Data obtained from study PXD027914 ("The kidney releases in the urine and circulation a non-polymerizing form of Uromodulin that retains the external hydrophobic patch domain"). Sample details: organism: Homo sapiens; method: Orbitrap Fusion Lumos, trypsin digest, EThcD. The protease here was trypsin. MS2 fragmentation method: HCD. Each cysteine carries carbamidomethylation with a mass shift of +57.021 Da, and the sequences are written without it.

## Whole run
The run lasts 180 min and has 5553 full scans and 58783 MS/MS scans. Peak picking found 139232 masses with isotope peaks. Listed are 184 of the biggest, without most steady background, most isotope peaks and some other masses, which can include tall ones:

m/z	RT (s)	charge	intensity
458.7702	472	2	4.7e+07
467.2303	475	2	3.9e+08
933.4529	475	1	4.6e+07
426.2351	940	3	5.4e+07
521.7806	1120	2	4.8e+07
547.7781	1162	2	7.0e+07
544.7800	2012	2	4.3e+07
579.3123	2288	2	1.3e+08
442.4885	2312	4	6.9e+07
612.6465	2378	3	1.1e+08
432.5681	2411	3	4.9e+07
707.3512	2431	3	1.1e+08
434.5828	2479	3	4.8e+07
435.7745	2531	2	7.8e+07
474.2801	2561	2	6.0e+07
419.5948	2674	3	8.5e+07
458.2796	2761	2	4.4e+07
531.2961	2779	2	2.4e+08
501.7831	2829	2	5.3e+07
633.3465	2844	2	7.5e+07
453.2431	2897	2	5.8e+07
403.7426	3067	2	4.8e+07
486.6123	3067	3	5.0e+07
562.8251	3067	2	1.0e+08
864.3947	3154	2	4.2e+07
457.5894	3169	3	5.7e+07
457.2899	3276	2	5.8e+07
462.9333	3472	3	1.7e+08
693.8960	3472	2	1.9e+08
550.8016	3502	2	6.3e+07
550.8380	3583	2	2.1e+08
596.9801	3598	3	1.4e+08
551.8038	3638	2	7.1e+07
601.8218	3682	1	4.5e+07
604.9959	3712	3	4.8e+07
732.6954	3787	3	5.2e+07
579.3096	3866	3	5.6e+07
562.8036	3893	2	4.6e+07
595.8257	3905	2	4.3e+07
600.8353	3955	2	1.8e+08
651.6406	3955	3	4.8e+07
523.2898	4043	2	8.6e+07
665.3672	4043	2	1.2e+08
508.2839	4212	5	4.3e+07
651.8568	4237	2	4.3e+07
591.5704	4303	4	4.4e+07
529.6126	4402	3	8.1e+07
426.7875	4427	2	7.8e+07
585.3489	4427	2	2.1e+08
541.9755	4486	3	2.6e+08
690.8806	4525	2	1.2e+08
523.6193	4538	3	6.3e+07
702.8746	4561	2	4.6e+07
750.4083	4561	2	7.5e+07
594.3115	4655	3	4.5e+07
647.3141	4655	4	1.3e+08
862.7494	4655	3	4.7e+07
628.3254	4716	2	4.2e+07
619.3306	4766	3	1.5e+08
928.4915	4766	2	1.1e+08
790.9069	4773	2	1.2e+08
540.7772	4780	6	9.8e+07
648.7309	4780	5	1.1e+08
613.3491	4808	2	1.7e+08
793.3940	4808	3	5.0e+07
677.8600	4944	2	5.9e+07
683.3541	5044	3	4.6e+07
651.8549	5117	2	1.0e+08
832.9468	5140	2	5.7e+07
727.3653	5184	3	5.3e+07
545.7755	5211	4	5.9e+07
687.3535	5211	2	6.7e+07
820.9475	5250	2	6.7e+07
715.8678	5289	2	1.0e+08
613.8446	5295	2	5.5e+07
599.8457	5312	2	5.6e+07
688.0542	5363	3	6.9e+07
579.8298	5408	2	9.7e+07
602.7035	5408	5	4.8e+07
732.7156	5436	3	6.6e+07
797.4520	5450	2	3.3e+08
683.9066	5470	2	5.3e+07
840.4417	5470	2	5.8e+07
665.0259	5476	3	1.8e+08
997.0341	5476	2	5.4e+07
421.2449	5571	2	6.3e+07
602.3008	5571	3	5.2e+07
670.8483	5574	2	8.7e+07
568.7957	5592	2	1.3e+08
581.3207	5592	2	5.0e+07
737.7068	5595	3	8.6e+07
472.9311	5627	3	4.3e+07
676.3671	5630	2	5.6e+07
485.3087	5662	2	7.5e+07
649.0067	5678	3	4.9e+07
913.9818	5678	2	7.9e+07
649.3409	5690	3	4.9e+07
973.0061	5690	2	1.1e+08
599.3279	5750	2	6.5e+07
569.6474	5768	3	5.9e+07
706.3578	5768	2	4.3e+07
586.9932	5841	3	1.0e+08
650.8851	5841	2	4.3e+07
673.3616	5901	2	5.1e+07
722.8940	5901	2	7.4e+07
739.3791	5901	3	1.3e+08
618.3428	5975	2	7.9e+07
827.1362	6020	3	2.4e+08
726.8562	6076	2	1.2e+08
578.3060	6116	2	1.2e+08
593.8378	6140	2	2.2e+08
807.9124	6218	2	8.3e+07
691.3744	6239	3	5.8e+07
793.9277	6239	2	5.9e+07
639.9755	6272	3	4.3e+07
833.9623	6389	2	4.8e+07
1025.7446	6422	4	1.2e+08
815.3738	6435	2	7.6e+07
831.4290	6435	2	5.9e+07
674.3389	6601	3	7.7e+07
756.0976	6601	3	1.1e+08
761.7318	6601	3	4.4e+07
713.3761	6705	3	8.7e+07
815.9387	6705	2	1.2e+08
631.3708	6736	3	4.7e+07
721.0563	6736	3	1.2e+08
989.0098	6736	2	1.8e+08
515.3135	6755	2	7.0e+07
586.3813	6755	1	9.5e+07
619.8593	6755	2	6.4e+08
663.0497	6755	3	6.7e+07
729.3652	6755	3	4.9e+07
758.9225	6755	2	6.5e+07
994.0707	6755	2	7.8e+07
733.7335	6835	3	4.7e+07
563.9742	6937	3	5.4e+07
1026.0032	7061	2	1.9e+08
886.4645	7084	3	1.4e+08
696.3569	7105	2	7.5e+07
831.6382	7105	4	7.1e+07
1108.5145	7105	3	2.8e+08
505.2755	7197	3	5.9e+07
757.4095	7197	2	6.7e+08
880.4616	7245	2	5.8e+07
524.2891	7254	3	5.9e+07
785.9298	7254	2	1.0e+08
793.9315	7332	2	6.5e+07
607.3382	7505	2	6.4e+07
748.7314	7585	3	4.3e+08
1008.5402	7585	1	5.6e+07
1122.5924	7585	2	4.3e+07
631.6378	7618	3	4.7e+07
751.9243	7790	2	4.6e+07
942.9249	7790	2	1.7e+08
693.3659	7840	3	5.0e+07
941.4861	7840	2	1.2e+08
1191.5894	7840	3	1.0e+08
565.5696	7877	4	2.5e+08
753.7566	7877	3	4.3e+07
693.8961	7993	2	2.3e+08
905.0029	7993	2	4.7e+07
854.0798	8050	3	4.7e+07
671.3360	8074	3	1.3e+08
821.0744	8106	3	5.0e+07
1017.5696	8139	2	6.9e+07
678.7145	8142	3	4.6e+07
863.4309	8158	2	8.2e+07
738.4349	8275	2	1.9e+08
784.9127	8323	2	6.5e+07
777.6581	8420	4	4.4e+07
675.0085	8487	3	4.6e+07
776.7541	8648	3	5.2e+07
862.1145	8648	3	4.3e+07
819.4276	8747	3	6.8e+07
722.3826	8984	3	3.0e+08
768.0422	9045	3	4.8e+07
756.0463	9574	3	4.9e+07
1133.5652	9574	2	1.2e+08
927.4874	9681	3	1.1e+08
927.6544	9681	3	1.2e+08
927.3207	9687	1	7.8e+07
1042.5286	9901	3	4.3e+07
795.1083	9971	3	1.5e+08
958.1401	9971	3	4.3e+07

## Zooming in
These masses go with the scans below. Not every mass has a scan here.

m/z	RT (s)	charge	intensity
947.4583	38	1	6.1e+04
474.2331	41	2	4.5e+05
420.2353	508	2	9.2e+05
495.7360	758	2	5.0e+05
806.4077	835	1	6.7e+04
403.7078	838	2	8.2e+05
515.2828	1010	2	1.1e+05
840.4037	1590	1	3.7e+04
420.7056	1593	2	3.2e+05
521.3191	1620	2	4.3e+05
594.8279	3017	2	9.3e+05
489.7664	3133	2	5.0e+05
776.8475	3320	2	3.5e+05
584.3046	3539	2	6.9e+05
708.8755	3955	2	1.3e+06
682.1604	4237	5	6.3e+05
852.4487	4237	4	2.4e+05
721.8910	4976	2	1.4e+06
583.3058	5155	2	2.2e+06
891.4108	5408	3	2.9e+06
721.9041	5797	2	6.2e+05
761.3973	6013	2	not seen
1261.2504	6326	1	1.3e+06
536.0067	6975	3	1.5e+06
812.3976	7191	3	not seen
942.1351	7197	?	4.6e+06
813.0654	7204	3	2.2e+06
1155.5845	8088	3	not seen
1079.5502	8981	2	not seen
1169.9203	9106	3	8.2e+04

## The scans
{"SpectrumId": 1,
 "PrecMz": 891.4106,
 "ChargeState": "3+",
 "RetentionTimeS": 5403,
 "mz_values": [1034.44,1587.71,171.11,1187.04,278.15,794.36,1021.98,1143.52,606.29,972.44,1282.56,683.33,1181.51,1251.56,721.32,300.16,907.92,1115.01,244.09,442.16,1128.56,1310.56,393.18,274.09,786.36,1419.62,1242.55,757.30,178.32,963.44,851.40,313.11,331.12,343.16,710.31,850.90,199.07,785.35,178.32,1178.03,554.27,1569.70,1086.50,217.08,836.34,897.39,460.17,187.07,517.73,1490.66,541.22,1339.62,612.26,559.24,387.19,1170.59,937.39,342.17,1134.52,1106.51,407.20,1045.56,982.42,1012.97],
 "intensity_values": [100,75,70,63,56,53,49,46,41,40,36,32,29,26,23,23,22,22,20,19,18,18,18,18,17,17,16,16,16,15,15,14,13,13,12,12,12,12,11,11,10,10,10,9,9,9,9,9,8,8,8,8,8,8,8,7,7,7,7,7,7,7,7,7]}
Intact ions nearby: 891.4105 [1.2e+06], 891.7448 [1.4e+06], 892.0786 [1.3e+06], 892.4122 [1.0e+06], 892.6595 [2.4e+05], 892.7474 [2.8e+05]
Interpretation: GIESGGEVENLPAHTFPTDDGGVDMK - 99%
Fragment matches:
ion	m/z
b2	171.11
internal GE	187.07
internal ES-H2O	199.07
internal ES	217.08
internal EN	244.09
y2	278.15
b3	300.16
internal ESGG	331.12
internal VEN	343.16
b4	387.19
y3	393.18
internal PAHT	407.20
y10++	517.73
internal PAHTF	554.27
y6	606.29
b7-H2O	612.26
y13++	710.31
y7	721.32
y15-H2O++	785.35
y15++	794.36
y8	836.34
y16++	850.90
y16++ M+1	851.40
y17++	907.92
y9	937.39
y18-H2O++	963.44
y19-H2O++	1012.97
y19++	1021.98
y10	1034.44
y20++	1086.50
y21-NH3++	1106.51
y21++	1115.01
y22-H2O++	1134.52
y22++	1143.52
y23-H2O++	1178.03
y11	1181.51
y23++	1187.04
y24-H2O++	1242.55
y24++	1251.56
y12	1282.56
y13	1419.62
y14	1490.66
y15-H2O	1569.70
y15	1587.71

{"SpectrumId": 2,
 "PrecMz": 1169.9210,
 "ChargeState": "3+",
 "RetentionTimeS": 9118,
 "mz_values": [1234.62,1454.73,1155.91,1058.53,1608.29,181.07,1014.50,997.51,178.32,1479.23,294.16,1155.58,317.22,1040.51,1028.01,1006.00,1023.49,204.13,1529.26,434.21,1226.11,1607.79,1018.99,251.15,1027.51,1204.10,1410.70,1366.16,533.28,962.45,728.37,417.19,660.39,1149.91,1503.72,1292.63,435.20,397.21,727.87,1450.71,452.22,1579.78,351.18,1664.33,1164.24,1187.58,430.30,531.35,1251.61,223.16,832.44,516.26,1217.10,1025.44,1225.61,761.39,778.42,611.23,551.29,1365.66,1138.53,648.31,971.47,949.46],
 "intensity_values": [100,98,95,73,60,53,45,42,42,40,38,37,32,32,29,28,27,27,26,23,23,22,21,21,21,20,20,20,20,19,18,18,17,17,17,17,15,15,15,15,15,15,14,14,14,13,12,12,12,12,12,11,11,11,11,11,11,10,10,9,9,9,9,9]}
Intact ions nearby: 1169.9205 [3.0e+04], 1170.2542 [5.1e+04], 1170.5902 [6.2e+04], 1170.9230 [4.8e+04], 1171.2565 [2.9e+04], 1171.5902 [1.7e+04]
Interpretation: (carb)-HLGTVGGLFDPQGERGEFIPGLEPEGDETIIGK - 85%
Fragment matches:
ion	m/z
b1	181.07
y2	204.13
b2	294.16
y3	317.22
b3	351.18
internal PGLE	397.21
y4	430.30
b4-H2O	434.21
b4	452.22
y5	531.35
b5-H2O	533.28
b5	551.29
y6	660.39
y14++	727.87
y14++ M+1	728.37
b8	778.42
y8	832.44
b18-NH3++	962.45
b19-NH3++	1018.99
b19++	1027.51
b19++ M+1	1028.01
b10	1040.51
y10	1058.53
precursor-NH3+++	1164.24
y11	1187.58
b23-NH3++	1217.10
b23++	1225.61
y23-NH3++	1226.11
y23++	1234.62
y25++	1365.66
y25++ M+1	1366.16
y27++	1450.71
y14	1454.73
y28++	1479.23
b15	1607.79
y32++	1664.33

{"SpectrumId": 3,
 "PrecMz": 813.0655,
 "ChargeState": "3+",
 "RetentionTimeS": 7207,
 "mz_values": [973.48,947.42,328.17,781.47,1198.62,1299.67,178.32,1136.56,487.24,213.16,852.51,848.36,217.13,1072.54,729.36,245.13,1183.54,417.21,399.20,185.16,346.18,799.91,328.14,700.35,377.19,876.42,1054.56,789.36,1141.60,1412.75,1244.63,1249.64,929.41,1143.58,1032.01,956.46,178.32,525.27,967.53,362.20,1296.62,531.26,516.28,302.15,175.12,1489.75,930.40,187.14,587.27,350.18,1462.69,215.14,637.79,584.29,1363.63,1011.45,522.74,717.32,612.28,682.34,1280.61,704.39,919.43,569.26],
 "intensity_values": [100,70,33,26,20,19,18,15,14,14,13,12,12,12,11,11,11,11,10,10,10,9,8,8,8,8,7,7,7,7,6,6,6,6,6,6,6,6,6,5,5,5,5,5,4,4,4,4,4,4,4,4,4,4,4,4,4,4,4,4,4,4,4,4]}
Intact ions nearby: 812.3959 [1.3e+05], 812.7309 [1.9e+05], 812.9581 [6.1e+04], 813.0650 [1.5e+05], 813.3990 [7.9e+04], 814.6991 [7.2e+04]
Interpretation: SAGSNKGDMVPFTAVPFGFYTNK with an M+2 precursor - 99%
Fragment matches:
ion	m/z
internal PF-CO	217.13
internal PF	245.13
internal PFG	302.15
internal PFT-H2O	328.17
internal PFT	346.18
y3	362.20
internal PFTA	417.21
y8++	487.24
internal PFTAV	516.28
b11++	522.74
y4	525.27
b12-H2O++	587.27
internal PFGFY	612.28
b13-H2O++	637.79
b8	717.32
y6	729.36
b9	848.36
y7	876.42
a10	919.43
b10-H2O	929.41
b10-NH3	930.40
b10	947.42
y8-NH3	956.46
y8	973.48
y9	1072.54
y10	1143.58
y11	1244.63
b14	1363.63
b15	1462.69

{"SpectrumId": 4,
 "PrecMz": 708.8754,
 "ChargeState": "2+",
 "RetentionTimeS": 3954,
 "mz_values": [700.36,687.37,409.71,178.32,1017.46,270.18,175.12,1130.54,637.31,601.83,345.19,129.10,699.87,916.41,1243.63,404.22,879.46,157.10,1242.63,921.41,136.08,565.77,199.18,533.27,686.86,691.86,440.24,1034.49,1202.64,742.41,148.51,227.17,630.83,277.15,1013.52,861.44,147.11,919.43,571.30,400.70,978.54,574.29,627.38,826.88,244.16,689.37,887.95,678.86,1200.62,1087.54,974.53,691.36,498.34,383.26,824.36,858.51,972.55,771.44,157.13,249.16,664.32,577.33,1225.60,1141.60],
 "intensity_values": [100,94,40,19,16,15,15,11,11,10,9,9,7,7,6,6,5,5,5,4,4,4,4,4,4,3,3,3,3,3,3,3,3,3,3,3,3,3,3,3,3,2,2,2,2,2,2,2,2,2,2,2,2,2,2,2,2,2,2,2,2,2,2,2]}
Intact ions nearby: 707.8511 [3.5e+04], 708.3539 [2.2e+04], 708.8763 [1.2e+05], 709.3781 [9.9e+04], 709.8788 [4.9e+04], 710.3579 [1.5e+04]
Interpretation: (carb)-LILTDERETQR - 85%
Fragment matches:
ion	m/z
a1	129.10
b1	157.10
y1	175.12
internal IL-CO	199.18
internal IL	227.17
b2	270.18
y5++	345.19
b3	383.26
y6-H2O++	400.70
y3	404.22
y6++	409.71
y4	533.27
y9-NH3++	565.77
y9++	574.29
y10++	630.83
y5	689.37
precursor-H2O++	699.87
precursor-NH3++	700.36
y7-NH3	916.41
b8	1013.52
y8-NH3	1017.46
y8	1034.49
y9-NH3	1130.54
b10-NH3	1225.60
b10	1242.63
y10-NH3	1243.63

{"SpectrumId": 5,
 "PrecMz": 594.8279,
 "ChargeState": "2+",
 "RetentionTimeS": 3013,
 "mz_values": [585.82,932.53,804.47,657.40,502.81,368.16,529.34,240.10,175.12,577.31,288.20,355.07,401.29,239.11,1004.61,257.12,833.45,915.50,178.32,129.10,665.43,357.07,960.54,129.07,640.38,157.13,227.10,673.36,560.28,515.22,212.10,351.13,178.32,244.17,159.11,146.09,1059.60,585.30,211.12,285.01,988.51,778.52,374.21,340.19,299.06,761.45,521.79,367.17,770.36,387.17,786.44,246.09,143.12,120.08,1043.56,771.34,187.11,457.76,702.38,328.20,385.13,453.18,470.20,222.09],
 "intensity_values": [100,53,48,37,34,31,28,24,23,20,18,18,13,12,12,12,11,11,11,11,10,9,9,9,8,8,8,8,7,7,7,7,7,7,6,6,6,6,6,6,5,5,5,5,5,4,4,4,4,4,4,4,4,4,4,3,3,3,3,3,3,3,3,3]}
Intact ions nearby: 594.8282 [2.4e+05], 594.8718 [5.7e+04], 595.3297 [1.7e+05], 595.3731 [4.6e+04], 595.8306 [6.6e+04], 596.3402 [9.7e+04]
Interpretation: QQQFQQILR - 99%
Fragment matches:
ion	m/z
immonium F	120.08
y1	175.12
b2-H2O	239.11
b2-NH3	240.10
b2	257.12
y2	288.20
b3-H2O	367.17
b3-NH3	368.16
y3	401.29
b4-NH3	515.22
y4	529.34
precursor-H2O++	585.82
y5-NH3	640.38
y5	657.40
b6-H2O	770.36
b6-NH3	771.34
y6	804.47
y7-NH3	915.50
y7	932.53
y8-NH3	1043.56

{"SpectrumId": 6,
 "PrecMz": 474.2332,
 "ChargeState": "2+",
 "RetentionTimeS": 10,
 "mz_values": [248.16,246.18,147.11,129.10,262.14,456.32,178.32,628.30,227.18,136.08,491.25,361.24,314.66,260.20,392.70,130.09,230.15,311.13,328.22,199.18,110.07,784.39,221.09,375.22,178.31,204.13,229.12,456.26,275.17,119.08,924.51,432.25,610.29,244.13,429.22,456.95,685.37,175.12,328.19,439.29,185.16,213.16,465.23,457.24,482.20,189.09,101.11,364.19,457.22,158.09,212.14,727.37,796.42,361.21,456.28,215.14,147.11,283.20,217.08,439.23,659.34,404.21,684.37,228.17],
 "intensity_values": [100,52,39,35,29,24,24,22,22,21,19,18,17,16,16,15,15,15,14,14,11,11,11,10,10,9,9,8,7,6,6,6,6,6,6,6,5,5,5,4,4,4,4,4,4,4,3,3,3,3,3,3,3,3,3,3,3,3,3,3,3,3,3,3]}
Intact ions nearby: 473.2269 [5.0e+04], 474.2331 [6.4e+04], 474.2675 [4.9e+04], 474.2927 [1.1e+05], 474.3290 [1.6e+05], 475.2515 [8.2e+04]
Interpretation: YGVHSEAGK - 99%
Fragment matches:
ion	m/z
immonium K	101.11
immonium H	110.07
y1-H2O	129.10
y1-NH3	130.09
immonium Y	136.08
y1	147.11
y2	204.13
b2	221.09
y3	275.17
y6++	314.66
y7++	364.19
y8++	392.70
y4	404.21
a4	429.22
b4	457.22
precursor-H2O++	465.23
y5	491.25
y6-H2O	610.29
y6	628.30
y7	727.37
y8	784.39

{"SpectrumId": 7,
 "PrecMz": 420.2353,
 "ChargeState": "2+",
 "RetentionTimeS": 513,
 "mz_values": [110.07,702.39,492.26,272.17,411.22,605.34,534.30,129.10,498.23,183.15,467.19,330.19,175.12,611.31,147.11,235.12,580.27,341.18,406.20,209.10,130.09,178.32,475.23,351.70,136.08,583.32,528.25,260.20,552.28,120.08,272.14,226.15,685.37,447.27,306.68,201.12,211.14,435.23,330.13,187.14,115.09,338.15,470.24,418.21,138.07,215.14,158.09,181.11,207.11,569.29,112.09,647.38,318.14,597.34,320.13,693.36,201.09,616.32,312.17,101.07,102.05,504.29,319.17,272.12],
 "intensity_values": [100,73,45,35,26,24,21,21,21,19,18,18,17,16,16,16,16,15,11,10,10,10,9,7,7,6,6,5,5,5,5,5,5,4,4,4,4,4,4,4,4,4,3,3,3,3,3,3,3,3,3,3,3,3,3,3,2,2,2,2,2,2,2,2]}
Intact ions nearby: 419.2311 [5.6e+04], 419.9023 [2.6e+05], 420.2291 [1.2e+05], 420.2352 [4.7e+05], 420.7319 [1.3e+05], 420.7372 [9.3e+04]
Interpretation: HAEEILK - 99%
Fragment matches:
ion	m/z
immonium E	102.05
immonium H	110.07
y1-H2O	129.10
y1-NH3	130.09
y1	147.11
a2	181.11
internal AE	201.09
b2	209.10
y2	260.20
b3-H2O	320.13
internal AEE	330.13
b3	338.15
precursor-H2O++	411.22
b4	467.19
a5	552.28
b5	580.27
b6	693.36

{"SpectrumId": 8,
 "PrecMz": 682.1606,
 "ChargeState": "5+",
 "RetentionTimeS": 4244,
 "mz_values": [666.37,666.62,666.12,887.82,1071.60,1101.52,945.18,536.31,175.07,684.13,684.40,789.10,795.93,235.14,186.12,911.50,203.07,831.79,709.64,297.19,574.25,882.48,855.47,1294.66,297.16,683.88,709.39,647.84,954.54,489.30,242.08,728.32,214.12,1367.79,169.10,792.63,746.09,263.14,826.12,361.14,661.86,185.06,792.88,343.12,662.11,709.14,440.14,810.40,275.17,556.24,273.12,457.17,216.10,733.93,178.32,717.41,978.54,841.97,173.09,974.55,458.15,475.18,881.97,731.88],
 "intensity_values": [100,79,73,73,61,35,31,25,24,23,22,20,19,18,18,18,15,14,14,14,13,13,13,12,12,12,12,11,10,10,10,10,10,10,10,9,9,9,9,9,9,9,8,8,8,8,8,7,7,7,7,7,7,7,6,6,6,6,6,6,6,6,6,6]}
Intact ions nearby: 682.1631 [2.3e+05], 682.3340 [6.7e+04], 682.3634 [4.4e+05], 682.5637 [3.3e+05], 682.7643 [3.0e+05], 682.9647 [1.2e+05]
Interpretation: DSGTNVTAPAQEAEKPKSEVPAKPGSLLDTIQK - 99%
Fragment matches:
ion	m/z
internal AP	169.10
internal TA	173.09
a2	175.07
b2-H2O	185.06
internal NV-CO	186.12
b2	203.07
internal NV	214.12
internal TN	216.10
b3-H2O	242.08
internal GTN	273.12
y2	275.17
internal PAQ	297.16
internal PAK	297.19
b4-H2O	343.12
b4	361.14
b5-H2O	457.17
b5-NH3	458.15
b5	475.18
y4	489.30
y10++	536.31
b6-H2O	556.24
b6	574.25
y13++	684.40
y6	717.41
b8-H2O	728.32
y14++	733.93
y21+++	746.09
y22+++	789.10
y23+++	831.79
y16++	841.97
y24+++	855.47
y25+++	887.82
y26+++	911.50
y27+++	945.18
y18++	954.54
y9	974.55
y10	1071.60
y13	1367.79

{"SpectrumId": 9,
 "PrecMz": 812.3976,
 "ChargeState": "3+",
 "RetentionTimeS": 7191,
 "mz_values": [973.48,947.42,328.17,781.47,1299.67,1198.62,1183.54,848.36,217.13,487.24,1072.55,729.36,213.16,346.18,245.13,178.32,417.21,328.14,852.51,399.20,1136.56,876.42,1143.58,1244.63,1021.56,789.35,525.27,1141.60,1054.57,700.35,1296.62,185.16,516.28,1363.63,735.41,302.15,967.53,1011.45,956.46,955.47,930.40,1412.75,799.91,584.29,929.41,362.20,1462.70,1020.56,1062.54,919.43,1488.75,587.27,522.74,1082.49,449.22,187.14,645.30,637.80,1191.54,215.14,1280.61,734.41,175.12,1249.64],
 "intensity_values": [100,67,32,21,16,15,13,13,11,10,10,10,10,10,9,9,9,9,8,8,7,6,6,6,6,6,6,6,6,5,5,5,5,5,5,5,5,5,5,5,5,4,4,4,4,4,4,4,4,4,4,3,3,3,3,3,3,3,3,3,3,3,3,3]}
Interpretation: SAGSNKGDMVPFTAVPFGFYTNK - 99%
Fragment matches:
ion	m/z
internal PF-CO	217.13
internal PF	245.13
internal PFG	302.15
internal PFT-H2O	328.17
internal PFT	346.18
y3	362.20
internal PFTA	417.21
internal PFGF	449.22
y8++	487.24
internal PFTAV	516.28
b11++	522.74
y4	525.27
b12-H2O++	587.27
b13-H2O++	637.80
y6	729.36
b9	848.36
y7	876.42
a10	919.43
b10-H2O	929.41
b10-NH3	930.40
b10	947.42
y8-H2O	955.47
y8-NH3	956.46
y8	973.48
y9	1072.55
y10	1143.58
b12	1191.54
y11	1244.63
b14	1363.63
b15	1462.70
y13	1488.75

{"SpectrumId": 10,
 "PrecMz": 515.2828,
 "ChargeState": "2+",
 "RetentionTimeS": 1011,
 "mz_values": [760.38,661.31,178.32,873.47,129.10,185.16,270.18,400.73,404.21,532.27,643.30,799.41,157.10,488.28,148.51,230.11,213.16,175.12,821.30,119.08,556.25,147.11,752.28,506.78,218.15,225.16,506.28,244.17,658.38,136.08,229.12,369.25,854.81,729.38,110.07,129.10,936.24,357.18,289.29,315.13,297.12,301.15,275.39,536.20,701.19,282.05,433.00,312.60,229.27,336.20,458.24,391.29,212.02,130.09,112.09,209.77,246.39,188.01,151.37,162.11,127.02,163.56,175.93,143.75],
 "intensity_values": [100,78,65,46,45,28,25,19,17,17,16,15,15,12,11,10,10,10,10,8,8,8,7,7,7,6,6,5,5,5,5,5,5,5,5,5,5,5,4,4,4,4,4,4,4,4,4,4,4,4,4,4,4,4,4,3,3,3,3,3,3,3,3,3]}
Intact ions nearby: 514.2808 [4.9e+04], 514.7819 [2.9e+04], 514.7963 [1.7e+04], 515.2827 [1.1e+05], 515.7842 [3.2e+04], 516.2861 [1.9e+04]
Interpretation: GVIVEQGEAK - 99%
Fragment matches:
ion	m/z
a2	129.10
y1-NH3	130.09
y1	147.11
b2	157.10
internal VI-CO	185.16
internal VI	213.16
y2	218.15
internal VE	229.12
b3	270.18
internal EQG-H2O	297.12
internal EQG	315.13
internal VEQ	357.18
b4	369.25
y4	404.21
precursor-H2O++	506.28
precursor-H2O++ M+1	506.78
y5	532.27
y6-H2O	643.30
y6	661.31
y7	760.38
y8	873.47

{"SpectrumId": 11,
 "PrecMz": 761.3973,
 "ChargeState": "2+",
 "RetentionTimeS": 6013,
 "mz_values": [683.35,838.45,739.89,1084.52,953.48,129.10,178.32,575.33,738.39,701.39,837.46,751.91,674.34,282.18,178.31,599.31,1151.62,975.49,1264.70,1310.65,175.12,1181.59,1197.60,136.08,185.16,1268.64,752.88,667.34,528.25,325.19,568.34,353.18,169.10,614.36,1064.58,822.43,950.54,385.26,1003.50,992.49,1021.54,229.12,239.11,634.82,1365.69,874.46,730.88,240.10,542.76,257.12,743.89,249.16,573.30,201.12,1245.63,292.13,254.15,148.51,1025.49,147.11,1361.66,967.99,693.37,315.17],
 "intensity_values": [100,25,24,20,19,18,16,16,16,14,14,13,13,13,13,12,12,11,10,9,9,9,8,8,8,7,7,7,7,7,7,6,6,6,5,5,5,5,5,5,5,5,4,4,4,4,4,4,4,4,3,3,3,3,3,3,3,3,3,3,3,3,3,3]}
Interpretation: (carb)-IPALMDHSGATPIR - 85%
Fragment matches:
ion	m/z
a1	129.10
internal PA	169.10
y1	175.12
b2	254.15
internal PAL	282.18
b3	325.19
y3	385.26
internal PALMD	528.25
y10++	542.76
y11++	599.31
y6	614.36
y12++	634.82
b13++	674.34
y13++	683.35
y7	701.39
precursor-NH3++	752.88
y8	838.45
y9	953.48
y10	1084.52
y11	1197.60
y12	1268.64
y13	1365.69

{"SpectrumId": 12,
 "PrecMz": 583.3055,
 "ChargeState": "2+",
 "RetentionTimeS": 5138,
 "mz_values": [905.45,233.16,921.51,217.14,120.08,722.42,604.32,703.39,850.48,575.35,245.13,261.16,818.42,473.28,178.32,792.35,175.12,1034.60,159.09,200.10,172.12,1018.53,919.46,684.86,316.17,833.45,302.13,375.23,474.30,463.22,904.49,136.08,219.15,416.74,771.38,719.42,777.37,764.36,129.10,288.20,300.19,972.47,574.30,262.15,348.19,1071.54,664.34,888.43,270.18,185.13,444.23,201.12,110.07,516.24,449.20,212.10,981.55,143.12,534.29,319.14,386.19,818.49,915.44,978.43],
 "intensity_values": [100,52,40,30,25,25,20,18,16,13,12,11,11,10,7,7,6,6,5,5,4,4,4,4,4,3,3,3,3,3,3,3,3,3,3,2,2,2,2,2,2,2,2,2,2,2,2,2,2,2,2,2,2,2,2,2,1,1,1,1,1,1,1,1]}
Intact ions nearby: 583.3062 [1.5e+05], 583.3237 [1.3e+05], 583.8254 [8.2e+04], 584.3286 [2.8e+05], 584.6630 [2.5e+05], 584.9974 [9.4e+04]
Interpretation: FISDVMGQLR - 99%
Fragment matches:
ion	m/z
immonium F	120.08
y1	175.12
internal IS	201.12
a2	233.16
b2	261.16
y2	288.20
internal SDV	302.13
b3	348.19
b4	463.22
y4	473.28
precursor-H2O++	574.30
y5	604.32
y6	703.39
y7	818.42
y8-NH3	888.43
y8	905.45
y9	1018.53
Likely also present: MLAQFTVLSR (2+), giving b2 245.13, y2 262.15, b3 316.17, y3 375.23, b4 444.23, y4 474.30, y5 575.35, y6 722.42, y7 850.48, y8 921.51, y9 1034.60

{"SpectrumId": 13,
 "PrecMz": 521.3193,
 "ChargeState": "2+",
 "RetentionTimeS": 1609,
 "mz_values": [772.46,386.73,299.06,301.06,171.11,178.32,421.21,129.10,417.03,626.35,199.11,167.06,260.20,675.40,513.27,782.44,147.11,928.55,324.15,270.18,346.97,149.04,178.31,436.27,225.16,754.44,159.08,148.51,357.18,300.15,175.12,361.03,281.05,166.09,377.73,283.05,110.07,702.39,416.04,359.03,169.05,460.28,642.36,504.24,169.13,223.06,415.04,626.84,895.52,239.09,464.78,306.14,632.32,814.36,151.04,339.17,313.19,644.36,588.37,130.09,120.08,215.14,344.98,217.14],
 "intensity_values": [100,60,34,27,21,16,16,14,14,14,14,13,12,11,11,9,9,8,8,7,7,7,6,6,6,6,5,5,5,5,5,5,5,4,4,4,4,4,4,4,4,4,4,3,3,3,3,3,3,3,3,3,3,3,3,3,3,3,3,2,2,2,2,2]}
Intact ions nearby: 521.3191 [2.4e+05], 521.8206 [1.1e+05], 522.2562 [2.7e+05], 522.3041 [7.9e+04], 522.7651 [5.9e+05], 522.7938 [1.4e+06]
Interpretation: LGVPSKAELK - 99%
Fragment matches:
ion	m/z
y1-H2O	129.10
y1-NH3	130.09
y1	147.11
b2	171.11
y2	260.20
b3	270.18
internal PSK	313.19
y7-H2O++	377.73
y7++	386.73
y8++	436.27
y4	460.28
y9++	464.78
internal PSKAE	513.27
y5	588.37
internal PSKAEL	626.35
y6	675.40
y7-H2O	754.44
y7	772.46
b8	782.44
b9	895.52
y9	928.55

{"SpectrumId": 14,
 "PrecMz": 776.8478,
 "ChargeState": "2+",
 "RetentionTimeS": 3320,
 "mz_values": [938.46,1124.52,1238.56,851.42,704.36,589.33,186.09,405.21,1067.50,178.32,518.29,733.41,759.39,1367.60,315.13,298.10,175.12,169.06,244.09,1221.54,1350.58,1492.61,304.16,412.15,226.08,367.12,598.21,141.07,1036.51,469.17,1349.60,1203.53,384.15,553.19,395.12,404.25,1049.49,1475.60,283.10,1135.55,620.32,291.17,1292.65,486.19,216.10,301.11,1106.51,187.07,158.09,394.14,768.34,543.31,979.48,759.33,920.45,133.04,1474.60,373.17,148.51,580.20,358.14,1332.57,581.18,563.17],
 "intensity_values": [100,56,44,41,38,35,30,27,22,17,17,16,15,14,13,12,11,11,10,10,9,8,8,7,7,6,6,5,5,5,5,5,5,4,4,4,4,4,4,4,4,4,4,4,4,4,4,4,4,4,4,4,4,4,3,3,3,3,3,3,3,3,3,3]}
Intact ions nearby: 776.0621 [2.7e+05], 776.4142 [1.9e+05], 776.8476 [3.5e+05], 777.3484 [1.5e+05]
Interpretation: ANENGESFDALTER - 99%
Fragment matches:
ion	m/z
a2	158.09
b2-NH3	169.06
y1	175.12
b2	186.09
internal GE	187.07
internal NE-CO	216.10
internal NE-H2O	226.08
internal NE	244.09
internal ENG-H2O	283.10
b3-NH3	298.10
internal ENG	301.11
y2	304.16
b3	315.13
internal NEN	358.14
y3	405.21
b4-NH3	412.15
b5-NH3	469.17
b5	486.19
y4	518.29
y5	589.33
b6-NH3	598.21
y6	704.36
precursor-NH3++	768.34
y7	851.42
y8-H2O	920.45
y8	938.46
y9-H2O	1049.49
y9	1067.50
y10-H2O	1106.51
y10	1124.52
y11-NH3	1221.54
y11	1238.56
y12-H2O	1349.60
y12-NH3	1350.58
y12	1367.60

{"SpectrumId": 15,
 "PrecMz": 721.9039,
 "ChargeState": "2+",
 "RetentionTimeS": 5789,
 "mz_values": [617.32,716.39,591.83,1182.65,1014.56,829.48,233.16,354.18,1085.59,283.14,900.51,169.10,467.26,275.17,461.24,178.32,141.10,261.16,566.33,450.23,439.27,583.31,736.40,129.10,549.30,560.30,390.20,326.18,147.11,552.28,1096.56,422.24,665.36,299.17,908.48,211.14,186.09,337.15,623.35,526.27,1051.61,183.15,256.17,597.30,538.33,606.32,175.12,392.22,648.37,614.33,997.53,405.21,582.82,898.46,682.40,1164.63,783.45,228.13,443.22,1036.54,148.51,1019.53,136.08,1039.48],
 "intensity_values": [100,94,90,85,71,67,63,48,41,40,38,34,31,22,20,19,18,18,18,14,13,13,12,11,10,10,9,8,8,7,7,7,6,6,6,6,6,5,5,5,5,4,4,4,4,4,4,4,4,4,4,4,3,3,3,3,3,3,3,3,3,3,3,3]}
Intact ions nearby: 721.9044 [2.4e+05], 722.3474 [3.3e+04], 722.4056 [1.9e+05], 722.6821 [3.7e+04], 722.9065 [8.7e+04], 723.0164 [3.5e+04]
Interpretation: FLPANALVGVADGAK - 99%
Fragment matches:
ion	m/z
y1-H2O	129.10
internal PA-CO	141.10
y1	147.11
internal PA	169.10
internal LP-CO	183.15
internal AN	186.09
internal LP	211.14
internal GVA	228.13
a2	233.16
internal VGV	256.17
b2	261.16
y3	275.17
internal PAN	283.14
internal NAL	299.17
internal PANA	354.18
y4	390.20
y5-H2O	443.22
y5	461.24
internal PANAL	467.26
b5-NH3	526.27
y6	560.30
internal PANALV	566.33
y13-H2O++	582.82
y13-NH3++	583.31
y13++	591.83
b6-NH3	597.30
b6	614.33
y7	617.32
y14++	648.37
y8	716.39
y9	829.48
y10	900.51
y11-NH3	997.53
y11	1014.56
y12	1085.59
y13-H2O	1164.63
y13	1182.65

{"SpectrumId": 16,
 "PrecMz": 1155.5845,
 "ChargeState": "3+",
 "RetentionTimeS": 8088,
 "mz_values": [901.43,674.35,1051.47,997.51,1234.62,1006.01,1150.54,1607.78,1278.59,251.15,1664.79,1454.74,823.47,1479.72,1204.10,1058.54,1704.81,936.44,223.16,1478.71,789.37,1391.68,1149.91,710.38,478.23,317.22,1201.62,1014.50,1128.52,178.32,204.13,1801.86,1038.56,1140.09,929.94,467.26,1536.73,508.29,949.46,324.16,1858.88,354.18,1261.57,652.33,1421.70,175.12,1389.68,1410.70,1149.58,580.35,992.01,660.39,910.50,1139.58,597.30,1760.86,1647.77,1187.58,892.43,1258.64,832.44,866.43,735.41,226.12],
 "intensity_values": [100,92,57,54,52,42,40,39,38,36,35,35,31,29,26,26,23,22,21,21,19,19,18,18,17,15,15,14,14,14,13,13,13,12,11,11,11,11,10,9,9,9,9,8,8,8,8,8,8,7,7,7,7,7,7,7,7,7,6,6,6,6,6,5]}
Compared with scan 2, the neutral mass is about 43.01 Da lighter. Recurring here: that scan's y2, y3, y6, y8, y10, y11, y14 and y23++. Shifted by that mass, divided by the ion's charge: that scan's b2 to 251.15, b5 to 508.29, b8 to 735.41, b10 to 997.51, b19++ to 1006.01.
Interpretation: HLGTVGGLFDPQGERGEFIPGLEPEGDETIIGK - 90%
Fragment matches:
ion	m/z
y2	204.13
a2	223.16
b2	251.15
y3	317.22
b5	508.29
y6	660.39
b8	735.41
y8	832.44
b18++	949.46
b10	997.51
b19++	1006.01
y10	1058.54
b22++	1139.58
b22++ M+1	1140.09
precursor-H2O+++	1149.58
precursor-NH3+++	1149.91
y11	1187.58
b23++	1204.10
y23++	1234.62
y14	1454.74
Likely also present: KDPQQIISQYGYDAGPPESLQVDFDPVSTDR (3+), giving y1 175.12, y4 478.23, b5 597.30, y6 674.35, b6 710.38, y7 789.37, b7 823.47, b8 910.50, y8 936.44, b9 1038.56, y9 1051.47, y10 1150.54, b10 1201.62, b11 1258.64, y11 1278.59, y12 1391.68, b12 1421.70, y13 1478.71, b13 1536.73, b15 1664.79, y15 1704.81, y16 1801.86, y17 1858.88

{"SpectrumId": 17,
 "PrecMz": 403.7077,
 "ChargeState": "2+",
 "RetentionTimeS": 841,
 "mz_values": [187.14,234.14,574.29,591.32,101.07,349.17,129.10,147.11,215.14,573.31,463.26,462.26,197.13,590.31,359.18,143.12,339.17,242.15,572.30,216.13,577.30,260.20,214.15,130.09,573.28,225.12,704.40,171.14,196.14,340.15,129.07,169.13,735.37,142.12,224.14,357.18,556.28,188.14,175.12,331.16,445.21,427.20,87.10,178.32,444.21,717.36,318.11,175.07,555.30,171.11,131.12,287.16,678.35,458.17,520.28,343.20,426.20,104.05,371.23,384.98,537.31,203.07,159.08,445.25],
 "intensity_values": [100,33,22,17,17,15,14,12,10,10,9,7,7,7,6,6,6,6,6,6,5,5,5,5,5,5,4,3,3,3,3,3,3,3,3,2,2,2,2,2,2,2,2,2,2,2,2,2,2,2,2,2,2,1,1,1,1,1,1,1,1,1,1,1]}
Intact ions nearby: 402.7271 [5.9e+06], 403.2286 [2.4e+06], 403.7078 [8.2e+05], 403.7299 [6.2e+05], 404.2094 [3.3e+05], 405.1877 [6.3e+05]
Interpretation: AGTGMELK - 99%
Fragment matches:
ion	m/z
a2	101.07
immonium M	104.05
b2	129.07
y1-H2O	129.10
y1-NH3	130.09
y1	147.11
y2	260.20
y6-NH3++	331.16
y7-H2O++	359.18
y3-H2O	371.23
y4	520.28
y5	577.30
y6	678.35
y7-H2O	717.36
y7	735.37

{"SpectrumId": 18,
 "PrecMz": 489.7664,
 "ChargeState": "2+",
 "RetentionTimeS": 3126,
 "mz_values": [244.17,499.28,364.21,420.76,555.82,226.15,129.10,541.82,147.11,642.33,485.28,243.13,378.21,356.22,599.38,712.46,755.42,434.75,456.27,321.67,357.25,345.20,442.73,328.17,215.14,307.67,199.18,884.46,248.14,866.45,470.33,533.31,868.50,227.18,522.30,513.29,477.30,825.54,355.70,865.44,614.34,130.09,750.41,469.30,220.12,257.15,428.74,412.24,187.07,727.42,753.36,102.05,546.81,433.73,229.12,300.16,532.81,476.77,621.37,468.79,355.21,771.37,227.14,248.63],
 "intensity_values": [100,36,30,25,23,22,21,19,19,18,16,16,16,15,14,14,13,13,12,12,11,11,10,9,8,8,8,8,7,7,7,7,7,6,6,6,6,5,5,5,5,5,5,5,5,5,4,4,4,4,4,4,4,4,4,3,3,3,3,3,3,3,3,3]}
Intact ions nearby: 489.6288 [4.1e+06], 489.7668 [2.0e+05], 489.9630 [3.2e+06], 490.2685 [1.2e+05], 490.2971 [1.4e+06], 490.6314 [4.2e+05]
Interpretation: LDEVAYIR - 70%; or IEDVAYLR - 15%
Fragment matches, assuming the first:
ion	m/z
immonium E	102.05
b2	229.12
y4	522.30
y5	621.37
y6	750.41
y7	865.44
Likely also present: RGNKGELLEILPK (3+), giving y1 147.11, y2 244.17, b3 328.17, y3 357.25, b4 456.27, y4 470.33, b5 513.29, y5 599.38, b6 642.33, y6 712.46, b7 755.42, y7 825.54, b8 868.50

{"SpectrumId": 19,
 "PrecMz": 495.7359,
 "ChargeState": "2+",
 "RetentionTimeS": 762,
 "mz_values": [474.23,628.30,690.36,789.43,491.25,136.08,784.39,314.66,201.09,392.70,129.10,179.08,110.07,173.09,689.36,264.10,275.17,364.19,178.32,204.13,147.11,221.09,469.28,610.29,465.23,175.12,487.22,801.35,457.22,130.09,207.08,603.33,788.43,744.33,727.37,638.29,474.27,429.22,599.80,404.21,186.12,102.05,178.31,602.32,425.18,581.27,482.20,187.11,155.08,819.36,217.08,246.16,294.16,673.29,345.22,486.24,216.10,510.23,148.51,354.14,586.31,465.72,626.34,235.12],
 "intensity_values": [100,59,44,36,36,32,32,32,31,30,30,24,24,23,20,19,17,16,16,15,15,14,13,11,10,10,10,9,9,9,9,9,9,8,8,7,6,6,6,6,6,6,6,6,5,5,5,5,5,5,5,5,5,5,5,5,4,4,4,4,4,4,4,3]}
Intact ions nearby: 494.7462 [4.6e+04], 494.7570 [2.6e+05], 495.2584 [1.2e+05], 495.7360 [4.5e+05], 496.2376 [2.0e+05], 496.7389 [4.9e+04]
Against scan 6, this peptide measures about 43.01 Da heavier. Recurring here: that scan's y4, y5, y6, y6++, y7, y7++, y8 and y8++. Shifted by that mass: that scan's b2 to 264.10.
Interpretation: (carb)-YGVHSEAGK - 90%
Fragment matches:
ion	m/z
immonium E	102.05
immonium H	110.07
y1-H2O	129.10
y1-NH3	130.09
immonium Y	136.08
y1	147.11
internal EA-CO	173.09
a1	179.08
y2-H2O	186.12
y2-NH3	187.11
internal EA	201.09
y2	204.13
b1	207.08
internal SE	217.08
b2	264.10
y3	275.17
internal GVH	294.16
y6++	314.66
internal HSE	354.14
y7++	364.19
y8++	392.70
y4	404.21
internal HSEA	425.18
precursor-NH3++	487.22
y5	491.25
y6-H2O	610.29
y6	628.30
y7	727.37
y8	784.39

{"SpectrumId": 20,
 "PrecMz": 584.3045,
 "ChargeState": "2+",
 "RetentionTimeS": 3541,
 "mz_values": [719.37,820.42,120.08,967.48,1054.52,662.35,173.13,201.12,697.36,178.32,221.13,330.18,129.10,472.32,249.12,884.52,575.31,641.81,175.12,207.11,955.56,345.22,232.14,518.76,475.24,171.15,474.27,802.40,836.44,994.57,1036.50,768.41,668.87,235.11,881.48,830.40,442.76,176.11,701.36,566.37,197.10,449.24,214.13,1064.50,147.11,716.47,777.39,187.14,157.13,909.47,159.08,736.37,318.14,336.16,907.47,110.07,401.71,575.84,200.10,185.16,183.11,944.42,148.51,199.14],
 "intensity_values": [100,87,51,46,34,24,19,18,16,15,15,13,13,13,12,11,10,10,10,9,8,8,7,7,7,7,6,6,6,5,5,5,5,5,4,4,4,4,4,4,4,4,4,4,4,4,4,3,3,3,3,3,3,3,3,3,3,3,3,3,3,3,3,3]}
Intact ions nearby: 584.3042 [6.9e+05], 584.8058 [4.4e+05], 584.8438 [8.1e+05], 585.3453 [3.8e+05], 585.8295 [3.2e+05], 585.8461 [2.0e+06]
Interpretation: LSFTGSTEIGR - 95%
Fragment matches:
ion	m/z
immonium F	120.08
internal TG	159.08
a2	173.13
y1	175.12
b2-H2O	183.11
b2	201.12
internal SF-CO	207.11
internal FT-CO	221.13
y2	232.14
internal SF	235.11
internal FT	249.12
internal SFT-H2O	318.14
b3-H2O	330.18
internal SFT	336.16
y3	345.22
y8-H2O++	401.71
b4	449.24
y4	474.27
y9-H2O++	475.24
y10-H2O++	518.76
y5	575.31
y6	662.35
y7-H2O	701.36
y7	719.37
y8-H2O	802.40
y8	820.42
y9	967.48
y10-H2O	1036.50
y10	1054.52
Likely also present: GRAPSIDALLR (2+), giving b2 214.13, y4 472.32, b7 697.36, b9 881.48, y8 884.52, y9 955.56, b10 994.57

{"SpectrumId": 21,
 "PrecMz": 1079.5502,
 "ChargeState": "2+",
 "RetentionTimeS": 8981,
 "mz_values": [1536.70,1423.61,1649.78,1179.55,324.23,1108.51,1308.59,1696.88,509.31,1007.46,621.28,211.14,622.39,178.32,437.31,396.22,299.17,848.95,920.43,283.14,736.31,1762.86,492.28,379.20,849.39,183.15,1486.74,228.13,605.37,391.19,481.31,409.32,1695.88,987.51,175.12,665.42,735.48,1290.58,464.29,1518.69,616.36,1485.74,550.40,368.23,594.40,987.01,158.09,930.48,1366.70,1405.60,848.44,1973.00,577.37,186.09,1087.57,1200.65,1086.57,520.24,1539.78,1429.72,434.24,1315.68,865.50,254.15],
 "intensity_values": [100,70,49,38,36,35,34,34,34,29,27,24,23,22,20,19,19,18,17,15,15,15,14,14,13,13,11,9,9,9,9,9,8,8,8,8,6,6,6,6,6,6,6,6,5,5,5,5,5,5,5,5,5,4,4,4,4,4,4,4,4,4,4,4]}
Interpretation: NAPLLILDEATSALDTESER - 99%
Fragment matches:
ion	m/z
a2	158.09
y1	175.12
internal PL-CO	183.15
b2	186.09
internal PL	211.14
b3	283.14
internal PLL	324.23
a4	368.23
b4-NH3	379.20
y3	391.19
b4	396.22
internal PLLI	437.31
a5	481.31
b5-NH3	492.28
b5	509.31
y4	520.24
internal PLLIL	550.40
a6	594.40
b6-NH3	605.37
y5	621.28
b6	622.39
internal PLLILD	665.42
b7	735.48
y6	736.31
y7	849.39
y8	920.43
y18++	987.01
y18++ M+1	987.51
y9	1007.46
y10	1108.51
y11	1179.55
y12-H2O	1290.58
y12	1308.59
y13-H2O	1405.60
y13	1423.61
y14-H2O	1518.69
y14	1536.70
y15	1649.78
y16	1762.86
y18	1973.00

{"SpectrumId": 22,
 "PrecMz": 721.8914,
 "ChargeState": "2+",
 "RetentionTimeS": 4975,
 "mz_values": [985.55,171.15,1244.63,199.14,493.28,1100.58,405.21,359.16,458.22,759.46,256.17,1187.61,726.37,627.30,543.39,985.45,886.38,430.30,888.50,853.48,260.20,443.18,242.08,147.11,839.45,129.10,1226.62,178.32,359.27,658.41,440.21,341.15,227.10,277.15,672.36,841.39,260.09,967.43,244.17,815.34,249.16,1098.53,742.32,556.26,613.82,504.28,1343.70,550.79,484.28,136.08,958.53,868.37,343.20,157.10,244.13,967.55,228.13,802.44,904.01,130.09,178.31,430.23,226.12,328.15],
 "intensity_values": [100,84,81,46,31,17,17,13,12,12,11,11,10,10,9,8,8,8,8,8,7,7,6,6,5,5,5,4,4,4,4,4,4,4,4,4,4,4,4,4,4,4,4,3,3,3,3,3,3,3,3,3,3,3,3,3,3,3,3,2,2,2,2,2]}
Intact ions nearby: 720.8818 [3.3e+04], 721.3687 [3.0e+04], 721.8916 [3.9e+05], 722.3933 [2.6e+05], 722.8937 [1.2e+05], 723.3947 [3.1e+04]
Interpretation: VVGSDPETDLAVLK - 99%
Fragment matches:
ion	m/z
y1-H2O	129.10
y1-NH3	130.09
y1	147.11
internal VG	157.10
a2	171.15
b2	199.14
internal VGS-H2O	226.12
internal PE	227.10
internal GSD-H2O	242.08
internal VGS	244.13
b3	256.17
internal GSD	260.09
y2	260.20
internal PET	328.15
b4	343.20
internal VGSD	359.16
y3	359.27
a5	430.23
y4	430.30
b5-H2O	440.21
internal DPET	443.18
b5	458.22
y9-H2O++	484.28
y9++	493.28
y5	543.39
y10++	550.79
internal PETDL	556.26
y12-H2O++	613.82
internal PETDLA	627.30
y6	658.41
y13++	672.36
y7	759.46
y8	888.50
y9-H2O	967.55
y9	985.55
y10	1100.58
y11	1187.61
y12-H2O	1226.62
y12	1244.63
y13	1343.70

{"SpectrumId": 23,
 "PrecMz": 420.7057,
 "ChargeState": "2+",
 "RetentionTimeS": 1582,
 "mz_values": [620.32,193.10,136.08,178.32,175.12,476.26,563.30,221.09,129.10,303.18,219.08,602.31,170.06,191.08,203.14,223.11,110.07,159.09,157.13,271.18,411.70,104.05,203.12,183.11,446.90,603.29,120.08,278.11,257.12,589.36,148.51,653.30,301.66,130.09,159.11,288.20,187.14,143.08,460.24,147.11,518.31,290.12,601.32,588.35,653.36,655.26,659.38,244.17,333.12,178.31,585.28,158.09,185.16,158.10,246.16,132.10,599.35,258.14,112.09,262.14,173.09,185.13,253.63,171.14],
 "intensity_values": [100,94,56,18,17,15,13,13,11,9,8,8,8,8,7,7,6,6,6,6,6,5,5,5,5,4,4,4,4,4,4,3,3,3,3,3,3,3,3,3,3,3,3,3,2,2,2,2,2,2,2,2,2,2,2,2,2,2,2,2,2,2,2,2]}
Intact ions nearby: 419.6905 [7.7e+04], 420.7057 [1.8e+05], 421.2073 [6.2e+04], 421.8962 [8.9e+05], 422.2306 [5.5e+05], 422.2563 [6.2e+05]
Interpretation: GYGSGMLR - 95%
Fragment matches:
ion	m/z
immonium M	104.05
immonium R-NH3	112.09
immonium Y	136.08
y1-NH3	158.09
y1	175.12
a2	193.10
b2	221.09
y2-NH3	271.18
b3	278.11
y2	288.20
y6-H2O++	301.66
internal GSGM	333.12
precursor-H2O++	411.70
y4	476.26
y5	563.30
y6-H2O	602.31
y6-NH3	603.29
y6	620.32

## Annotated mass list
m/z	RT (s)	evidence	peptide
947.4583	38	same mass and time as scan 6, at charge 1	YGVHSEAGK
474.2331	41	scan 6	YGVHSEAGK
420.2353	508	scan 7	HAEEILK
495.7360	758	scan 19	(carb)-YGVHSEAGK
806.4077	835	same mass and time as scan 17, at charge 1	AGTGMELK
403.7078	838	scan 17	AGTGMELK
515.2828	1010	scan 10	GVIVEQGEAK
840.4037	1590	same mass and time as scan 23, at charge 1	GYGSGMLR
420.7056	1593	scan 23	GYGSGMLR
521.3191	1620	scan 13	LGVPSKAELK
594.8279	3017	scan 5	QQQFQQILR
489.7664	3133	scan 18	LDEVAYIR (uncertain)
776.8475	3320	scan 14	ANENGESFDALTER
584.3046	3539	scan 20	LSFTGSTEIGR
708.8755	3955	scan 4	(carb)-LILTDERETQR
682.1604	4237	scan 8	DSGTNVTAPAQEAEKPKSEVPAKPGSLLDTIQK
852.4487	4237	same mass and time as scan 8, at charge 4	DSGTNVTAPAQEAEKPKSEVPAKPGSLLDTIQK
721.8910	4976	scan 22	VVGSDPETDLAVLK
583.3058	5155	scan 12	FISDVMGQLR
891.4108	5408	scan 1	GIESGGEVENLPAHTFPTDDGGVDMK
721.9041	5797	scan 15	FLPANALVGVADGAK
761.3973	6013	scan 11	(carb)-IPALMDHSGATPIR
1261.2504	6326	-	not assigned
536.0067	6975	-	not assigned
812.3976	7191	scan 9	SAGSNKGDMVPFTAVPFGFYTNK
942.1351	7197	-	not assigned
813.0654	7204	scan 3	SAGSNKGDMVPFTAVPFGFYTNK with an M+2 precursor
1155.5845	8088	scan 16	HLGTVGGLFDPQGERGEFIPGLEPEGDETIIGK
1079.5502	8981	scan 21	NAPLLILDEATSALDTESER
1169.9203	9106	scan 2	(carb)-HLGTVGGLFDPQGERGEFIPGLEPEGDETIIGK